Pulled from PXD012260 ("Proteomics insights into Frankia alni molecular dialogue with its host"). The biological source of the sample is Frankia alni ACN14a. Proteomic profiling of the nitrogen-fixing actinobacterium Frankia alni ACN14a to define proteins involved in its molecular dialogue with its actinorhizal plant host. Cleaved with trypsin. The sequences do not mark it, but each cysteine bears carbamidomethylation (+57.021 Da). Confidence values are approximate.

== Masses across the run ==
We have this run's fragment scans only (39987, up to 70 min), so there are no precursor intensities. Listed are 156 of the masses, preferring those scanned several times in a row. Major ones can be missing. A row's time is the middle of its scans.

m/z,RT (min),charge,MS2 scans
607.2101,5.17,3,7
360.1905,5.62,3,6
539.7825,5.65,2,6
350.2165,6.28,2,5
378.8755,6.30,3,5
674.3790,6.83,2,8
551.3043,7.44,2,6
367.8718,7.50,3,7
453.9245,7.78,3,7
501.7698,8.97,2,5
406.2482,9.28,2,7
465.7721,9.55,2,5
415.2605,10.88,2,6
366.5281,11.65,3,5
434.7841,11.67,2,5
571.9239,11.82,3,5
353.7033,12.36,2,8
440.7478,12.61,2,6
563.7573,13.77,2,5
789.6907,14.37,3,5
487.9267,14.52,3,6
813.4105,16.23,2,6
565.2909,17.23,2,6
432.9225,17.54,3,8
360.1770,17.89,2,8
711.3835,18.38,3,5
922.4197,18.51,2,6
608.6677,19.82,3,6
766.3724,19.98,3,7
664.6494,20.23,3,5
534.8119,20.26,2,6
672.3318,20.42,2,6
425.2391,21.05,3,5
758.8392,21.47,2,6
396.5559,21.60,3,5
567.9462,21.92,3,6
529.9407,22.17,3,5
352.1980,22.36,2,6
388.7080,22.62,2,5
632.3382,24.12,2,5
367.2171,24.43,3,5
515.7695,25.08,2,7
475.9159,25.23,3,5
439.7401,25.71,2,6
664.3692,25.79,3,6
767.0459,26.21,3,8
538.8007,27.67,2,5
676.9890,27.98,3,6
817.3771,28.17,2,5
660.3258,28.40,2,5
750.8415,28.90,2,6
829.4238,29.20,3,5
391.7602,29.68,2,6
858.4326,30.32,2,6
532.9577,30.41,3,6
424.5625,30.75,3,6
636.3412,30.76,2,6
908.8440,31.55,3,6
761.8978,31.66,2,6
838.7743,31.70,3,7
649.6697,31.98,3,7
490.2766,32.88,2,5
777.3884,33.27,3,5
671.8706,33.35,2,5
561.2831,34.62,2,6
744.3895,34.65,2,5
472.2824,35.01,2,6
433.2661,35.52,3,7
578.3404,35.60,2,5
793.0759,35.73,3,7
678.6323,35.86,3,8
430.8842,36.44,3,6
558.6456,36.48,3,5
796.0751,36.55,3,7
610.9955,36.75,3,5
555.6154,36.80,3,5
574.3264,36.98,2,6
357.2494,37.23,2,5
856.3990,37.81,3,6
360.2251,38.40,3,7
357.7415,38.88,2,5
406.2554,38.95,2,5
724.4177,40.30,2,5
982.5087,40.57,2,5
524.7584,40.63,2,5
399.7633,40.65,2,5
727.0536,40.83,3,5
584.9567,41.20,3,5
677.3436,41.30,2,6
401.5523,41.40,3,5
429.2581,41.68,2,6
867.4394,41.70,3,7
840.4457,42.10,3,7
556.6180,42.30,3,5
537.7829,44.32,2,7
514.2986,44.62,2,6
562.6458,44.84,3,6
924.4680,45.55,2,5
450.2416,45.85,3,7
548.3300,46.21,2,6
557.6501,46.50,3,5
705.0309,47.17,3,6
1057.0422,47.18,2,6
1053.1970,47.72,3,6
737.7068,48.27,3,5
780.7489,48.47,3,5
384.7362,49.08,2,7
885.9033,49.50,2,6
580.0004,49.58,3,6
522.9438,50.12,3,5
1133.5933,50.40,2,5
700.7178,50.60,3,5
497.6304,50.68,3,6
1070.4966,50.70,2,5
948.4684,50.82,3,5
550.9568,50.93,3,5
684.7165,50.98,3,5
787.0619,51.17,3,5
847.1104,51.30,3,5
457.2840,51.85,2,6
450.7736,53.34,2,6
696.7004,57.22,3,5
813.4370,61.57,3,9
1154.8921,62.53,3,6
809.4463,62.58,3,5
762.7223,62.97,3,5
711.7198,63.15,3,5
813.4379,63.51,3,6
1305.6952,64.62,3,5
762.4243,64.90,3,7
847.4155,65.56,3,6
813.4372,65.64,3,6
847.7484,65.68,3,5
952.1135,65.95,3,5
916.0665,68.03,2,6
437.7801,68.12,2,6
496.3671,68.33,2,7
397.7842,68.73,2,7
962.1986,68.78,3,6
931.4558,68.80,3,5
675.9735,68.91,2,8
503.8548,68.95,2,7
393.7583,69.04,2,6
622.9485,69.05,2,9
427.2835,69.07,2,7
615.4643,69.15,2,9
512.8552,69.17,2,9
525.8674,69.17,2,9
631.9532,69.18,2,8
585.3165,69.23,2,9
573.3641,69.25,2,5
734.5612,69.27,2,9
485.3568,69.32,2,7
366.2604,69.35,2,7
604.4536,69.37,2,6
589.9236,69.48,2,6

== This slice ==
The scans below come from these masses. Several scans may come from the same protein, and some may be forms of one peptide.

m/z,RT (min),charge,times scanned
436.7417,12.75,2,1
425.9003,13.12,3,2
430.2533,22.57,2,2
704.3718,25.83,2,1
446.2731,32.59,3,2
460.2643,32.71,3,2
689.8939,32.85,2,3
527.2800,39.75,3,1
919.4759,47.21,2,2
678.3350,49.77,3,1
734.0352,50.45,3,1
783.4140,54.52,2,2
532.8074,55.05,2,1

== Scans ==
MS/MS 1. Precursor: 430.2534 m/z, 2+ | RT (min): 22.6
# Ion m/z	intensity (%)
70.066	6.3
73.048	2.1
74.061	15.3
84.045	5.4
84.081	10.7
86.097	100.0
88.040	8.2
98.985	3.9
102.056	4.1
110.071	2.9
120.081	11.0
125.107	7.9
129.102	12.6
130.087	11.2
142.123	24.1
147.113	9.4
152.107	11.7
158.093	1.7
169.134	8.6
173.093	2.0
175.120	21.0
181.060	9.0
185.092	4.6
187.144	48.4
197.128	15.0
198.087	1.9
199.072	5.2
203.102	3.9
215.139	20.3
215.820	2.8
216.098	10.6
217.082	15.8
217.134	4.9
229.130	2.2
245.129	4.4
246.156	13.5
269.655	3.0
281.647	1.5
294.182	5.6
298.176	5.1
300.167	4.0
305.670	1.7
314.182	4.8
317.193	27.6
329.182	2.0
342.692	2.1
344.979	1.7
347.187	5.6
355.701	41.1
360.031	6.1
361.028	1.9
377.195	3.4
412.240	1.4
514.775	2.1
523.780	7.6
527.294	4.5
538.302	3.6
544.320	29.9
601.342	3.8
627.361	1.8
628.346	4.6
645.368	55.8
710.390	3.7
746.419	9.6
Plausible peptides:
1) LTTNLAAR - confident
From: Type 1 encapsulin shell protein (FRAAL4503, Q0RH88)
Fragment assignments:
- imm. T, 74.06
- imm. L/I, 86.10
- y1-NH3+, 158.09
- y1+, 175.12
- int TT-H2O, 185.09
- a2+, 187.14
- b2-H2O+, 197.13
- int TN-H2O, 198.09
- int TT, 203.10
- b2+, 215.14
- int TN, 216.10
- y2-NH3+, 229.13
- y2+, 246.16
- b3-H2O+, 298.18
- y3-NH3+, 300.17
- y6-H2O++, 314.18
- y3+, 317.19
- int TNL, 329.18
- y5-NH3+, 527.29
- y5+, 544.32
- y6-H2O+, 627.36
- y6-NH3+, 628.35
- y6+, 645.37
- y7+, 746.42

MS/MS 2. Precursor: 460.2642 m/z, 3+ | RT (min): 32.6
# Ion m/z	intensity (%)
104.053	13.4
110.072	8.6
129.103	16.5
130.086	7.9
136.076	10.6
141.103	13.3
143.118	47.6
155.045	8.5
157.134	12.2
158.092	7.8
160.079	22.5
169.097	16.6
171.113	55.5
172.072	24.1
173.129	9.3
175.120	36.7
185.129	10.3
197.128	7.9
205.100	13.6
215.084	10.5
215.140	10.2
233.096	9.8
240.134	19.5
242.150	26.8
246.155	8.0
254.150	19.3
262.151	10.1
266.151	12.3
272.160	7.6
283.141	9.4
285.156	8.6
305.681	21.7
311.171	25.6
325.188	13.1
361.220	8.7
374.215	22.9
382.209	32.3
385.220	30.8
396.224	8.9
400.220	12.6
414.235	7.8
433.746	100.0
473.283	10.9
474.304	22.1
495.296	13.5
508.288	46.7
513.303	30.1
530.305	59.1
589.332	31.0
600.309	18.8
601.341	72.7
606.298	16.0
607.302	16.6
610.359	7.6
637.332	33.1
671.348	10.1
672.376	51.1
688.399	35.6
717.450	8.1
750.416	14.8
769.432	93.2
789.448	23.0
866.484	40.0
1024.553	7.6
Plausible peptides:
1) VAALSAPPAAGVQAR - confident
From: Type 1 encapsulin shell protein (FRAAL4503, Q0RH88)
Fragment assignments:
- int AP-CO, 141.10
- a2+, 143.12
- int AL-CO, 157.13
- y1-NH3+, 158.09
- int AP, 169.10
- b2+, 171.11
- y1+, 175.12
- int AL, 185.13
- int PAA, 240.13
- b3+, 242.15
- y2+, 246.16
- int ALS-H2O, 254.15
- int APP, 266.15
- int ALS, 272.16
- int GVQ, 285.16
- y3+, 374.22
- y8++, 385.22
- int PAAGV, 396.22
- y9++, 433.75
- y4+, 473.28
- b6-H2O+, 495.30
- b6+, 513.30
- y5+, 530.31
- y6+, 601.34
- b7+, 610.36
- y7+, 672.38
- y8+, 769.43
- y9+, 866.48
- y11+, 1024.55

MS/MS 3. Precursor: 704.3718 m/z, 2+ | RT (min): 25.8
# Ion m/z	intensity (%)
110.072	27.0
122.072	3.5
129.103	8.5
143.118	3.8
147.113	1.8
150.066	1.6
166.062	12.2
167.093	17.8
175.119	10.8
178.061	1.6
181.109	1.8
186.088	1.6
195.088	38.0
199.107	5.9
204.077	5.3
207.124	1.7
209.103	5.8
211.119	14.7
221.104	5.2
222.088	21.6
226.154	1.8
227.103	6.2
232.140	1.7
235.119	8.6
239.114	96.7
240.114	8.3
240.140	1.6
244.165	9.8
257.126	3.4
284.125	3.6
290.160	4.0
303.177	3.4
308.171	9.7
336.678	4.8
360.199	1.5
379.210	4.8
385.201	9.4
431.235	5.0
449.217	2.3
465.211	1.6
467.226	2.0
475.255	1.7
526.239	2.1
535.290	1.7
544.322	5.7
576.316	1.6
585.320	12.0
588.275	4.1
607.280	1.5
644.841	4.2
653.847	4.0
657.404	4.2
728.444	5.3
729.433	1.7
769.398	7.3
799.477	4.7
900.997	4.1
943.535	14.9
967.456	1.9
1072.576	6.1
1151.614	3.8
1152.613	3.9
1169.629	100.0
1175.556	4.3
Plausible peptides:
1) THPEGSAALLAAGGR - confident
From: Bifunctional NAD(P)H-hydrate repair enzyme (nnrD, Q0RRN2)
Fragment assignments:
- imm. H, 110.07
- y1+, 175.12
- int AGG, 186.09
- int PE-CO, 199.11
- int HP-CO, 207.12
- a2+, 211.12
- b2-H2O+, 221.10
- int PE, 227.10
- y2+, 232.14
- int HP, 235.12
- b2+, 239.11
- int AAGG, 257.13
- int PEG, 284.13
- a3+, 308.17
- y4+, 360.20
- y5+, 431.24
- b4+, 465.21
- y6+, 544.32
- y13-H2O++, 576.32
- y13++, 585.32
- y14-H2O++, 644.84
- y14++, 653.85
- y7+, 657.40
- y8+, 728.44
- y9+, 799.48
- y11+, 943.54
- y12+, 1072.58
- y13-H2O+, 1151.61
- y13-NH3+, 1152.61
- y13+, 1169.63

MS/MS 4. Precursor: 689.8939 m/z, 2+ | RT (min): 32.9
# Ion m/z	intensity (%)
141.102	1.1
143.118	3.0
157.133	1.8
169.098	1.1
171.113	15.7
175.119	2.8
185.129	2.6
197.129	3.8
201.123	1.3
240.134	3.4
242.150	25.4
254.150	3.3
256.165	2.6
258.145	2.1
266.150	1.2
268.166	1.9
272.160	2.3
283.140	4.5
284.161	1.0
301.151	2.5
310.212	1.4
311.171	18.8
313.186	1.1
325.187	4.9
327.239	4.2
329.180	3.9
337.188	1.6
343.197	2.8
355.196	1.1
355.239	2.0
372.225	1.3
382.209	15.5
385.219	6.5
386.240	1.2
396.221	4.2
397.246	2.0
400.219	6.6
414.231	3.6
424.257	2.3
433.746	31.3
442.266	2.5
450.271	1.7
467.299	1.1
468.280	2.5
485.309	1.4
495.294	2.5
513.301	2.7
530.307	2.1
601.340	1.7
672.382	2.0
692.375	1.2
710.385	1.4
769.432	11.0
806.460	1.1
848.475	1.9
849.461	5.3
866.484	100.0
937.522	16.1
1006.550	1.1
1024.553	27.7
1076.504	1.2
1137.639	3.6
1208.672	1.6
Same neutral mass as scan 2, in a different charge state and at about the same time. Recurring here: that scan's y5+, y6+, y7+, y8+, y8++, y9+, y9++ and y11+.
Plausible peptides:
1) VAALSAPPAAGVQAR - confident
From: Type 1 encapsulin shell protein (FRAAL4503, Q0RH88)
Fragment assignments:
- int AP-CO, 141.10
- a2+, 143.12
- int AL-CO, 157.13
- int AP, 169.10
- b2+, 171.11
- y1+, 175.12
- int AL, 185.13
- int LS, 201.12
- int PAA, 240.13
- b3+, 242.15
- int ALS-H2O, 254.15
- int AAL, 256.17
- int APP, 266.15
- int ALS, 272.16
- int APPA, 337.19
- int AALS, 343.20
- y8++, 385.22
- int PAAGV, 396.22
- b5-H2O+, 424.26
- y9++, 433.75
- b5+, 442.27
- a6+, 485.31
- b6-H2O+, 495.29
- b6+, 513.30
- y5+, 530.31
- y6+, 601.34
- y7+, 672.38
- y8+, 769.43
- y9-NH3+, 849.46
- y9+, 866.48
- y10+, 937.52
- y11-H2O+, 1006.55
- y11+, 1024.55
- y12+, 1137.64
- y13+, 1208.67

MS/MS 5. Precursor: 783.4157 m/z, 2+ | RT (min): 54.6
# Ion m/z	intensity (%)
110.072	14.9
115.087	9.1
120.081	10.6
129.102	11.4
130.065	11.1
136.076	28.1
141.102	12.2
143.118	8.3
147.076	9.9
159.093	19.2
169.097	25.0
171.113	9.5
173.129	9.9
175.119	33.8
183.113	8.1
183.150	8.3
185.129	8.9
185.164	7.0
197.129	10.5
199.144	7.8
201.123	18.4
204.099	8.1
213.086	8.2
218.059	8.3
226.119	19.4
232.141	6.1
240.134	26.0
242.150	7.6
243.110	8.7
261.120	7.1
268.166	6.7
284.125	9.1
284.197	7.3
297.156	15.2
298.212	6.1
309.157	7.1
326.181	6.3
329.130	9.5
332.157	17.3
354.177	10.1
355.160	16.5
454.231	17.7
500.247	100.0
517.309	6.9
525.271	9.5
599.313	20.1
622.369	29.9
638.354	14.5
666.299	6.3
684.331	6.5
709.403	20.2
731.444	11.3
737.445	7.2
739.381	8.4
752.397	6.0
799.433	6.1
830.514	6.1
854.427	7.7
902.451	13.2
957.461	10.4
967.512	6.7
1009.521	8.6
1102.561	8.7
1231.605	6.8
Plausible peptides:
1) VTEPDAAVALVPAAGGGA - confident
From: Type 1 encapsulin shell protein (FRAAL4503, Q0RH88)
Fragment assignments:
- y2+, 147.08
- a2+, 173.13
- b2-H2O+, 183.11
- b2+, 201.12
- y3+, 204.10
- int PAA, 240.13
- int AAV, 242.15
- y4-H2O+, 243.11
- y4+, 261.12
- int VPA, 268.17
- int PDA, 284.13
- int VAL, 284.20
- int PAAG, 297.16
- y5+, 332.16
- int PAAGG, 354.18
- int PDAA, 355.16
- int PDAAV, 454.23
- y7+, 500.25
- int PDAAVA, 525.27
- y8+, 599.31
- b9+, 854.43
- b10+, 967.51
Likely co-fragmented peptide: CGLTPQYEGLESIYQELHGR (3+, m/z 784.04): y1+ 175.12, b2+ 218.06, y2+ 232.14, y6+ 739.38, y7+ 902.45, y9+ 1102.56, y10+ 1231.61

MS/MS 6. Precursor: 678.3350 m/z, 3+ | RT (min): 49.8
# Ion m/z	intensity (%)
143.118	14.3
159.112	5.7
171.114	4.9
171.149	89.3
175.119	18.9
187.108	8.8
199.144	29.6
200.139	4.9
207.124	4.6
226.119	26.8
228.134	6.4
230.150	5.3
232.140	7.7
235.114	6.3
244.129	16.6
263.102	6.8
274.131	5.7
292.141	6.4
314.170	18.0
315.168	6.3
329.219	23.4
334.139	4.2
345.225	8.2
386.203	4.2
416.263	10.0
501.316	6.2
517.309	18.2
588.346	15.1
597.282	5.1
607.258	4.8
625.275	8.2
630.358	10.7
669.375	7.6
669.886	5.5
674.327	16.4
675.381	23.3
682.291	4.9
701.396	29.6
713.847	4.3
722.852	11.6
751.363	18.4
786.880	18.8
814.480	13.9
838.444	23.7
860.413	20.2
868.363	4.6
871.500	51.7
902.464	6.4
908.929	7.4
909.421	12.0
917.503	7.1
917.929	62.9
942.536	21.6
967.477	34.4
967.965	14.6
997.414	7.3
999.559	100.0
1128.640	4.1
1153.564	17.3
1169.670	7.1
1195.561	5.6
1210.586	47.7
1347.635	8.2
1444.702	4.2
Plausible peptides:
1) VVDFAGPHGWEYSATALGR - confident
From: Type 1 encapsulin shell protein (FRAAL4503, Q0RH88)
Fragment assignments:
- int LG-CO, 143.12
- int LG, 171.11
- a2+, 171.15
- y1+, 175.12
- b2+, 199.14
- int AGP, 226.12
- y2+, 232.14
- int ATA, 244.13
- int DF, 263.10
- int GPH, 292.14
- b3+, 314.17
- int DFA, 334.14
- y3+, 345.23
- y4+, 416.26
- y5+, 517.31
- y6+, 588.35
- y11-NH3++, 597.28
- y12++, 674.33
- y7+, 675.38
- y13-H2O++, 713.85
- y13++, 722.85
- y14++, 751.36
- y15++, 786.88
- y8+, 838.44
- y16++, 860.41
- y17-H2O++, 908.93
- y17-NH3++, 909.42
- y17++, 917.93
- y9+, 967.48
- y10+, 1153.56
- b11+, 1195.56
- y11+, 1210.59
- y12+, 1347.64
- y13+, 1444.70

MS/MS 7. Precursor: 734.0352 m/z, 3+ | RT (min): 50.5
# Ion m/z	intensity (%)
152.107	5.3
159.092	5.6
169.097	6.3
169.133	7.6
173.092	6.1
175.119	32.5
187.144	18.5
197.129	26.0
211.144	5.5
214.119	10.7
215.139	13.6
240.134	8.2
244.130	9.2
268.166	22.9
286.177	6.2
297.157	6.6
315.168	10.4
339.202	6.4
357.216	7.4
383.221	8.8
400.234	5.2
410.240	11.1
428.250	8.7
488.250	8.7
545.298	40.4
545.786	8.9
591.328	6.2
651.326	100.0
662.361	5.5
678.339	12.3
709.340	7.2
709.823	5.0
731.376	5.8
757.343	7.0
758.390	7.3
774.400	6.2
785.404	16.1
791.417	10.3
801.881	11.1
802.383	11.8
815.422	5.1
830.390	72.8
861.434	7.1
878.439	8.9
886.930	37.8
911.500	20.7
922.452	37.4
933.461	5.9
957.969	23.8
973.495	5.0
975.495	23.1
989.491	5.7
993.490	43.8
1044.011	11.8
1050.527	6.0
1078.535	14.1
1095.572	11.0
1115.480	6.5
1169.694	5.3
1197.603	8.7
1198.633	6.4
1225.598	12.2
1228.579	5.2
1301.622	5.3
Plausible peptides:
1) LTAAALGWDPDRTTADLAADR - confident
From: Bifunctional NAD(P)H-hydrate repair enzyme (nnrD, Q0RRN2)
Fragment assignments:
- imm. W, 159.09
- int TA, 173.09
- y1+, 175.12
- a2+, 187.14
- b2-H2O+, 197.13
- int AAA, 214.12
- b2+, 215.14
- int TAA, 244.13
- b3-H2O+, 268.17
- b3+, 286.18
- int TAAA, 315.17
- b4-H2O+, 339.20
- b4+, 357.22
- b5-H2O+, 410.24
- b5+, 428.25
- y5+, 545.30
- y12++, 651.33
- y7+, 731.38
- y14++, 801.88
- y14++ iso1, 802.38
- y15++, 830.39
- y16++, 886.93
- y17++, 922.45
- y9+, 933.46
- y18++, 957.97
- y19++, 993.49
- y20++, 1044.01

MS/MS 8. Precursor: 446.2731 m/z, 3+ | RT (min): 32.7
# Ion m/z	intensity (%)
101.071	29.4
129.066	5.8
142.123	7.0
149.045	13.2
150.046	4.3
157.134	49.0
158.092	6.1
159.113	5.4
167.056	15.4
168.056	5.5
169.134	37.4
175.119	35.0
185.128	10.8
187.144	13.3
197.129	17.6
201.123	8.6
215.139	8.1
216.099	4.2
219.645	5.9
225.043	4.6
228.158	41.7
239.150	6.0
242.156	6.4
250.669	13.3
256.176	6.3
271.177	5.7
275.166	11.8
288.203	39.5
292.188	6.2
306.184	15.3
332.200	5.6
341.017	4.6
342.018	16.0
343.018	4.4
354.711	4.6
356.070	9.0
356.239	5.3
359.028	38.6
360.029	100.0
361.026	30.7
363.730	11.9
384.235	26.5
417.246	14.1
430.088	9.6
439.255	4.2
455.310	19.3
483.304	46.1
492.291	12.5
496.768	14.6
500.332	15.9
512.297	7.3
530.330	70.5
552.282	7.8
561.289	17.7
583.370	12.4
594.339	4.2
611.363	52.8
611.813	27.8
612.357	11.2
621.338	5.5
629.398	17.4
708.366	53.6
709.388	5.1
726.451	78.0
Plausible peptides:
1) VRQVQPVIELR - confident
From: Type 1 encapsulin shell protein (FRAAL4503, Q0RH88)
Fragment assignments:
- imm. Q, 101.07
- y1-NH3+, 158.09
- y1+, 175.12
- b2-NH3+, 239.15
- b4++, 242.16
- b2+, 256.18
- y2-NH3+, 271.18
- y2+, 288.20
- b5++, 306.18
- b6++, 354.71
- a3+, 356.24
- y6++, 363.73
- b3+, 384.24
- y3+, 417.25
- int PVIE, 439.26
- a4+, 455.31
- b4+, 483.30
- int RQVQ, 512.30
- y4+, 530.33
- a5+, 583.37
- b5-NH3+, 594.34
- b5+, 611.36
- y5+, 629.40
- y6+, 726.45

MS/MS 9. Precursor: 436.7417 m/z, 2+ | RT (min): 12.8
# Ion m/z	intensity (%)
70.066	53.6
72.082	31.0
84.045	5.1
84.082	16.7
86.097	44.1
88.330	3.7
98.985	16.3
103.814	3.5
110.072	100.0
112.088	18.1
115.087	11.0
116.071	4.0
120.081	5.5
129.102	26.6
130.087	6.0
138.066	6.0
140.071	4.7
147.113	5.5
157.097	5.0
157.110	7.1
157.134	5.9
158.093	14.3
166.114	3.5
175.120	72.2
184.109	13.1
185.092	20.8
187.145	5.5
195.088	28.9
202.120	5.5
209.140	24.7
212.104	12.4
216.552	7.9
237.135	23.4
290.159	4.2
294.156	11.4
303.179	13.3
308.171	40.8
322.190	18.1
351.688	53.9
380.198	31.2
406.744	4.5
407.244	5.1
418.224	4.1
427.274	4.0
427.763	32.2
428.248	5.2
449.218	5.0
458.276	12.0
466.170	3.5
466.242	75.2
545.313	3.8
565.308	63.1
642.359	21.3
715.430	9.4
Plausible peptides:
1) LGHVYGAR - confident
From: Bifunctional NAD(P)H-hydrate repair enzyme (nnrD, Q0RRN2)
Fragment assignments:
- imm. V, 72.08
- imm. L/I, 86.10
- imm. H, 110.07
- imm. R-NH3, 112.09
- y1-H2O+, 157.11
- y1-NH3+, 158.09
- y1+, 175.12
- int GH, 195.09
- int HV-CO, 209.14
- int HV, 237.14
- b3-H2O+, 290.16
- int GHV, 294.16
- y3+, 303.18
- b3+, 308.17
- y6++, 351.69
- y7++, 380.20
- b4+, 407.24
- y4-NH3+, 449.22
- y4+, 466.24
- y5+, 565.31

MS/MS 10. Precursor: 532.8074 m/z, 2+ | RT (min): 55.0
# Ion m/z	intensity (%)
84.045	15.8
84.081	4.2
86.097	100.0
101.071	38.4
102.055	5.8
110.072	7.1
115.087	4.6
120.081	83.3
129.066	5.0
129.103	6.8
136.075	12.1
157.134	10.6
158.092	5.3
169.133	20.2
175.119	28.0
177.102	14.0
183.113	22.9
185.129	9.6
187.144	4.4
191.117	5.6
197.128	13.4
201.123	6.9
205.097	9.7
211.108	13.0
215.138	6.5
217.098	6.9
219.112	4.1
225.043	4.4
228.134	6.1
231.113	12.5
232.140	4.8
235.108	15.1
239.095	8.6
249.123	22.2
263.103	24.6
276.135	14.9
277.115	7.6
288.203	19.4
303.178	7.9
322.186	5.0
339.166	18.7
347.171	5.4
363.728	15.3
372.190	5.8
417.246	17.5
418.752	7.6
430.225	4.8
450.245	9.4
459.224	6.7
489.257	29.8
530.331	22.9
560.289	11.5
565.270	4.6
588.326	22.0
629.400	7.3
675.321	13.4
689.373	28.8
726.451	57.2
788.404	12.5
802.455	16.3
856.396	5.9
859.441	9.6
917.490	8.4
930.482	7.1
Compared with scan 8, the neutral mass is about 272.20 Da lighter. Recurring here: scan 8's y1+, y2+, y3+, y4+, y5+, y6+ and y6++. Moved by the same mass: scan 8's b4+ to 211.11 (b2+ here), b5+ to 339.17 (b3+ here).
Plausible peptides:
1) (pyro)-QVQPVIELR - confident
From: Type 1 encapsulin shell protein (FRAAL4503, Q0RH88)
Fragment assignments:
- a1+, 84.05
- imm. L/I, 86.10
- imm. Q, 101.07
- imm. E, 102.06
- y1-NH3+, 158.09
- y1+, 175.12
- a2+, 183.11
- b2+, 211.11
- y2+, 288.20
- b3+, 339.17
- y6++, 363.73
- y3+, 417.25
- y7-H2O++, 418.75
- y4+, 530.33
- y5+, 629.40
- y6+, 726.45
Likely co-fragmented peptide: FDLTVWAGR (2+, m/z 532.78): y2+ 232.14, b2+ 263.10, y3+ 303.18, y4+ 489.26, y5+ 588.33, y6+ 689.37, y7+ 802.46, y8+ 917.49

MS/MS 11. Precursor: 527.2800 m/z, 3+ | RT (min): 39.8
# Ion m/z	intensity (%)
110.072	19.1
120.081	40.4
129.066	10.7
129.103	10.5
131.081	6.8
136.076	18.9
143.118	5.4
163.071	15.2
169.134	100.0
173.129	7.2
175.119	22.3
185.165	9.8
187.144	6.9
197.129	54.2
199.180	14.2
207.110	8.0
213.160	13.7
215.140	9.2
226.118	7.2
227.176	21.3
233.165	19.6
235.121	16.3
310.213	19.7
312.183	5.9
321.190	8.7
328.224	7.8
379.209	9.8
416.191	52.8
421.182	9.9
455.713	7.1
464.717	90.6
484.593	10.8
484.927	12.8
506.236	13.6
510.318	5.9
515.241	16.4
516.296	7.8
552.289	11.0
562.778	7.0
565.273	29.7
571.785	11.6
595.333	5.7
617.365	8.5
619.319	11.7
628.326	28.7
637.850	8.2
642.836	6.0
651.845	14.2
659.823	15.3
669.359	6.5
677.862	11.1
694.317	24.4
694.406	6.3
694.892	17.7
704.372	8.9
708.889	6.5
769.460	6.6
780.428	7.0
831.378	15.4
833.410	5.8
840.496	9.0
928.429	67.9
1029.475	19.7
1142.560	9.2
Plausible peptides:
1) GAPVLLTPHEGEFGR - confident
From: Bifunctional NAD(P)H-hydrate repair enzyme (nnrD, Q0RRN2)
Fragment assignments:
- imm. H, 110.07
- imm. F, 120.08
- b2+, 129.07
- int PV-CO, 169.13
- y1+, 175.12
- int VL-CO, 185.17
- int LT-CO, 187.14
- int PV, 197.13
- int LL-CO, 199.18
- int VL, 213.16
- int LT, 215.14
- b3+, 226.12
- int LL, 227.18
- int PH, 235.12
- int PVL, 310.21
- int LLT, 328.22
- y3+, 379.21
- y7++, 416.19
- int PHEG, 421.18
- y8-H2O++, 455.71
- y8++, 464.72
- y13+++, 484.59
- y13+++ iso1, 484.93
- y9-H2O++, 506.24
- y9++, 515.24
- y10-H2O++, 562.78
- y5+, 565.27
- y10++, 571.79
- y11-H2O++, 619.32
- y11++, 628.33
- y12++, 677.86
- y6+, 694.32
- y7+, 831.38
- y8+, 928.43
- y9+, 1029.48
- y10+, 1142.56

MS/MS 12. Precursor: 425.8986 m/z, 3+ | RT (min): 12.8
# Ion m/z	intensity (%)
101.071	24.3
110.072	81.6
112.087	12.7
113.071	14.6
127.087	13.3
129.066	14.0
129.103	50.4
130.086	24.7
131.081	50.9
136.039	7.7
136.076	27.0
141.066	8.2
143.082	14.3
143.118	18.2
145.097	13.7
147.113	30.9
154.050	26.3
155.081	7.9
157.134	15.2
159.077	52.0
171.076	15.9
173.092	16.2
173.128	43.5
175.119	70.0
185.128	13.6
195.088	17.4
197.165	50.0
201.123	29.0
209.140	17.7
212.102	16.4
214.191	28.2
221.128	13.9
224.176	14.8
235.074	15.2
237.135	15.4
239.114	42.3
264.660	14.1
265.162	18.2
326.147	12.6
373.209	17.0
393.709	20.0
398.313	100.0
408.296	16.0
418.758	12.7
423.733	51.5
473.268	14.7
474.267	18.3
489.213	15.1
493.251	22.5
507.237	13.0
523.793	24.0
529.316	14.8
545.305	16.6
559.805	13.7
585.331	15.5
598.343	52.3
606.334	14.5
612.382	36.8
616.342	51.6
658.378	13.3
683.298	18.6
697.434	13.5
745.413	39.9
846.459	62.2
Plausible peptides:
1) ASATVTFGTHKR - confident
From: Bifunctional NAD(P)H-hydrate repair enzyme (nnrD, Q0RRN2)
Fragment assignments:
- imm. H, 110.07
- imm. R-NH3, 112.09
- a2+, 131.08
- b2-H2O+, 141.07
- b2+, 159.08
- y1+, 175.12
- b3-H2O+, 212.10
- y6++, 373.21
- y7++, 423.73
- y8++, 473.27
- y9++, 523.79
- y5+, 598.34
- y6+, 745.41
- y7+, 846.46

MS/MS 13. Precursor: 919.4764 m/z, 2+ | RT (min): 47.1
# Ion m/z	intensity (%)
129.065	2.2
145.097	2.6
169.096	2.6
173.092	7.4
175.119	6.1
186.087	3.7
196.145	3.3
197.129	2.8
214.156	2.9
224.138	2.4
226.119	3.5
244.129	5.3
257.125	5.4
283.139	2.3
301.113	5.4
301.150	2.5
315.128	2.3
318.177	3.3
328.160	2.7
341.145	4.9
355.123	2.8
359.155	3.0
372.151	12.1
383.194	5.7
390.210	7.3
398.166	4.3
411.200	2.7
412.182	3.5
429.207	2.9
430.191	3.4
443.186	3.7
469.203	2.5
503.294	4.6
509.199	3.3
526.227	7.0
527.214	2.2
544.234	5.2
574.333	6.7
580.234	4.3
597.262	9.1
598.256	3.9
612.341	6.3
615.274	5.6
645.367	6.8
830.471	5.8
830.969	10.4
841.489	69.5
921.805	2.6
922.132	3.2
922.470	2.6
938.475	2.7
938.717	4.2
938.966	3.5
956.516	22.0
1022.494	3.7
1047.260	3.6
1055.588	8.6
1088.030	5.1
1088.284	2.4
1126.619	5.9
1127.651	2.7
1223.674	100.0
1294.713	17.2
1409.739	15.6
Plausible peptides: unassigned

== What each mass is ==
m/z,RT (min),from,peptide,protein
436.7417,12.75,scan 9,LGHVYGAR,nnrD
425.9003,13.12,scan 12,ASATVTFGTHKR,nnrD
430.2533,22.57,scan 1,LTTNLAAR,Type 1 encapsulin shell protein (Q0RH88)
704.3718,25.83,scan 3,THPEGSAALLAAGGR,nnrD
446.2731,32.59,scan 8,VRQVQPVIELR,Type 1 encapsulin shell protein (Q0RH88)
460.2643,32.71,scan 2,VAALSAPPAAGVQAR,Type 1 encapsulin shell protein (Q0RH88)
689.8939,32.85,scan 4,VAALSAPPAAGVQAR,Type 1 encapsulin shell protein (Q0RH88)
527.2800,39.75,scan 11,GAPVLLTPHEGEFGR,nnrD
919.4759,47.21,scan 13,no label,-
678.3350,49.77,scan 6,VVDFAGPHGWEYSATALGR,Type 1 encapsulin shell protein (Q0RH88)
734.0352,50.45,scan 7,LTAAALGWDPDRTTADLAADR,nnrD
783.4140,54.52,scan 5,VTEPDAAVALVPAAGGGA,Type 1 encapsulin shell protein (Q0RH88)
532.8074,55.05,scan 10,(pyro)-QVQPVIELR,Type 1 encapsulin shell protein (Q0RH88)

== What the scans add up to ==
- Scans 1, 2, 4, 5, 6, 8 and 10: 6 peptides of Type 1 encapsulin shell protein (FRAAL4503, Q0RH88). These scans cover residues 27-34, 36-80 and 256-273 of its 273 residues.
- Scans 3, 7, 9, 11 and 12: 5 peptides of Bifunctional NAD(P)H-hydrate repair enzyme (nnrD, Q0RRN2). These scans cover residues 42-49, 85-99, 174-185 and 396-431 of its 535 residues.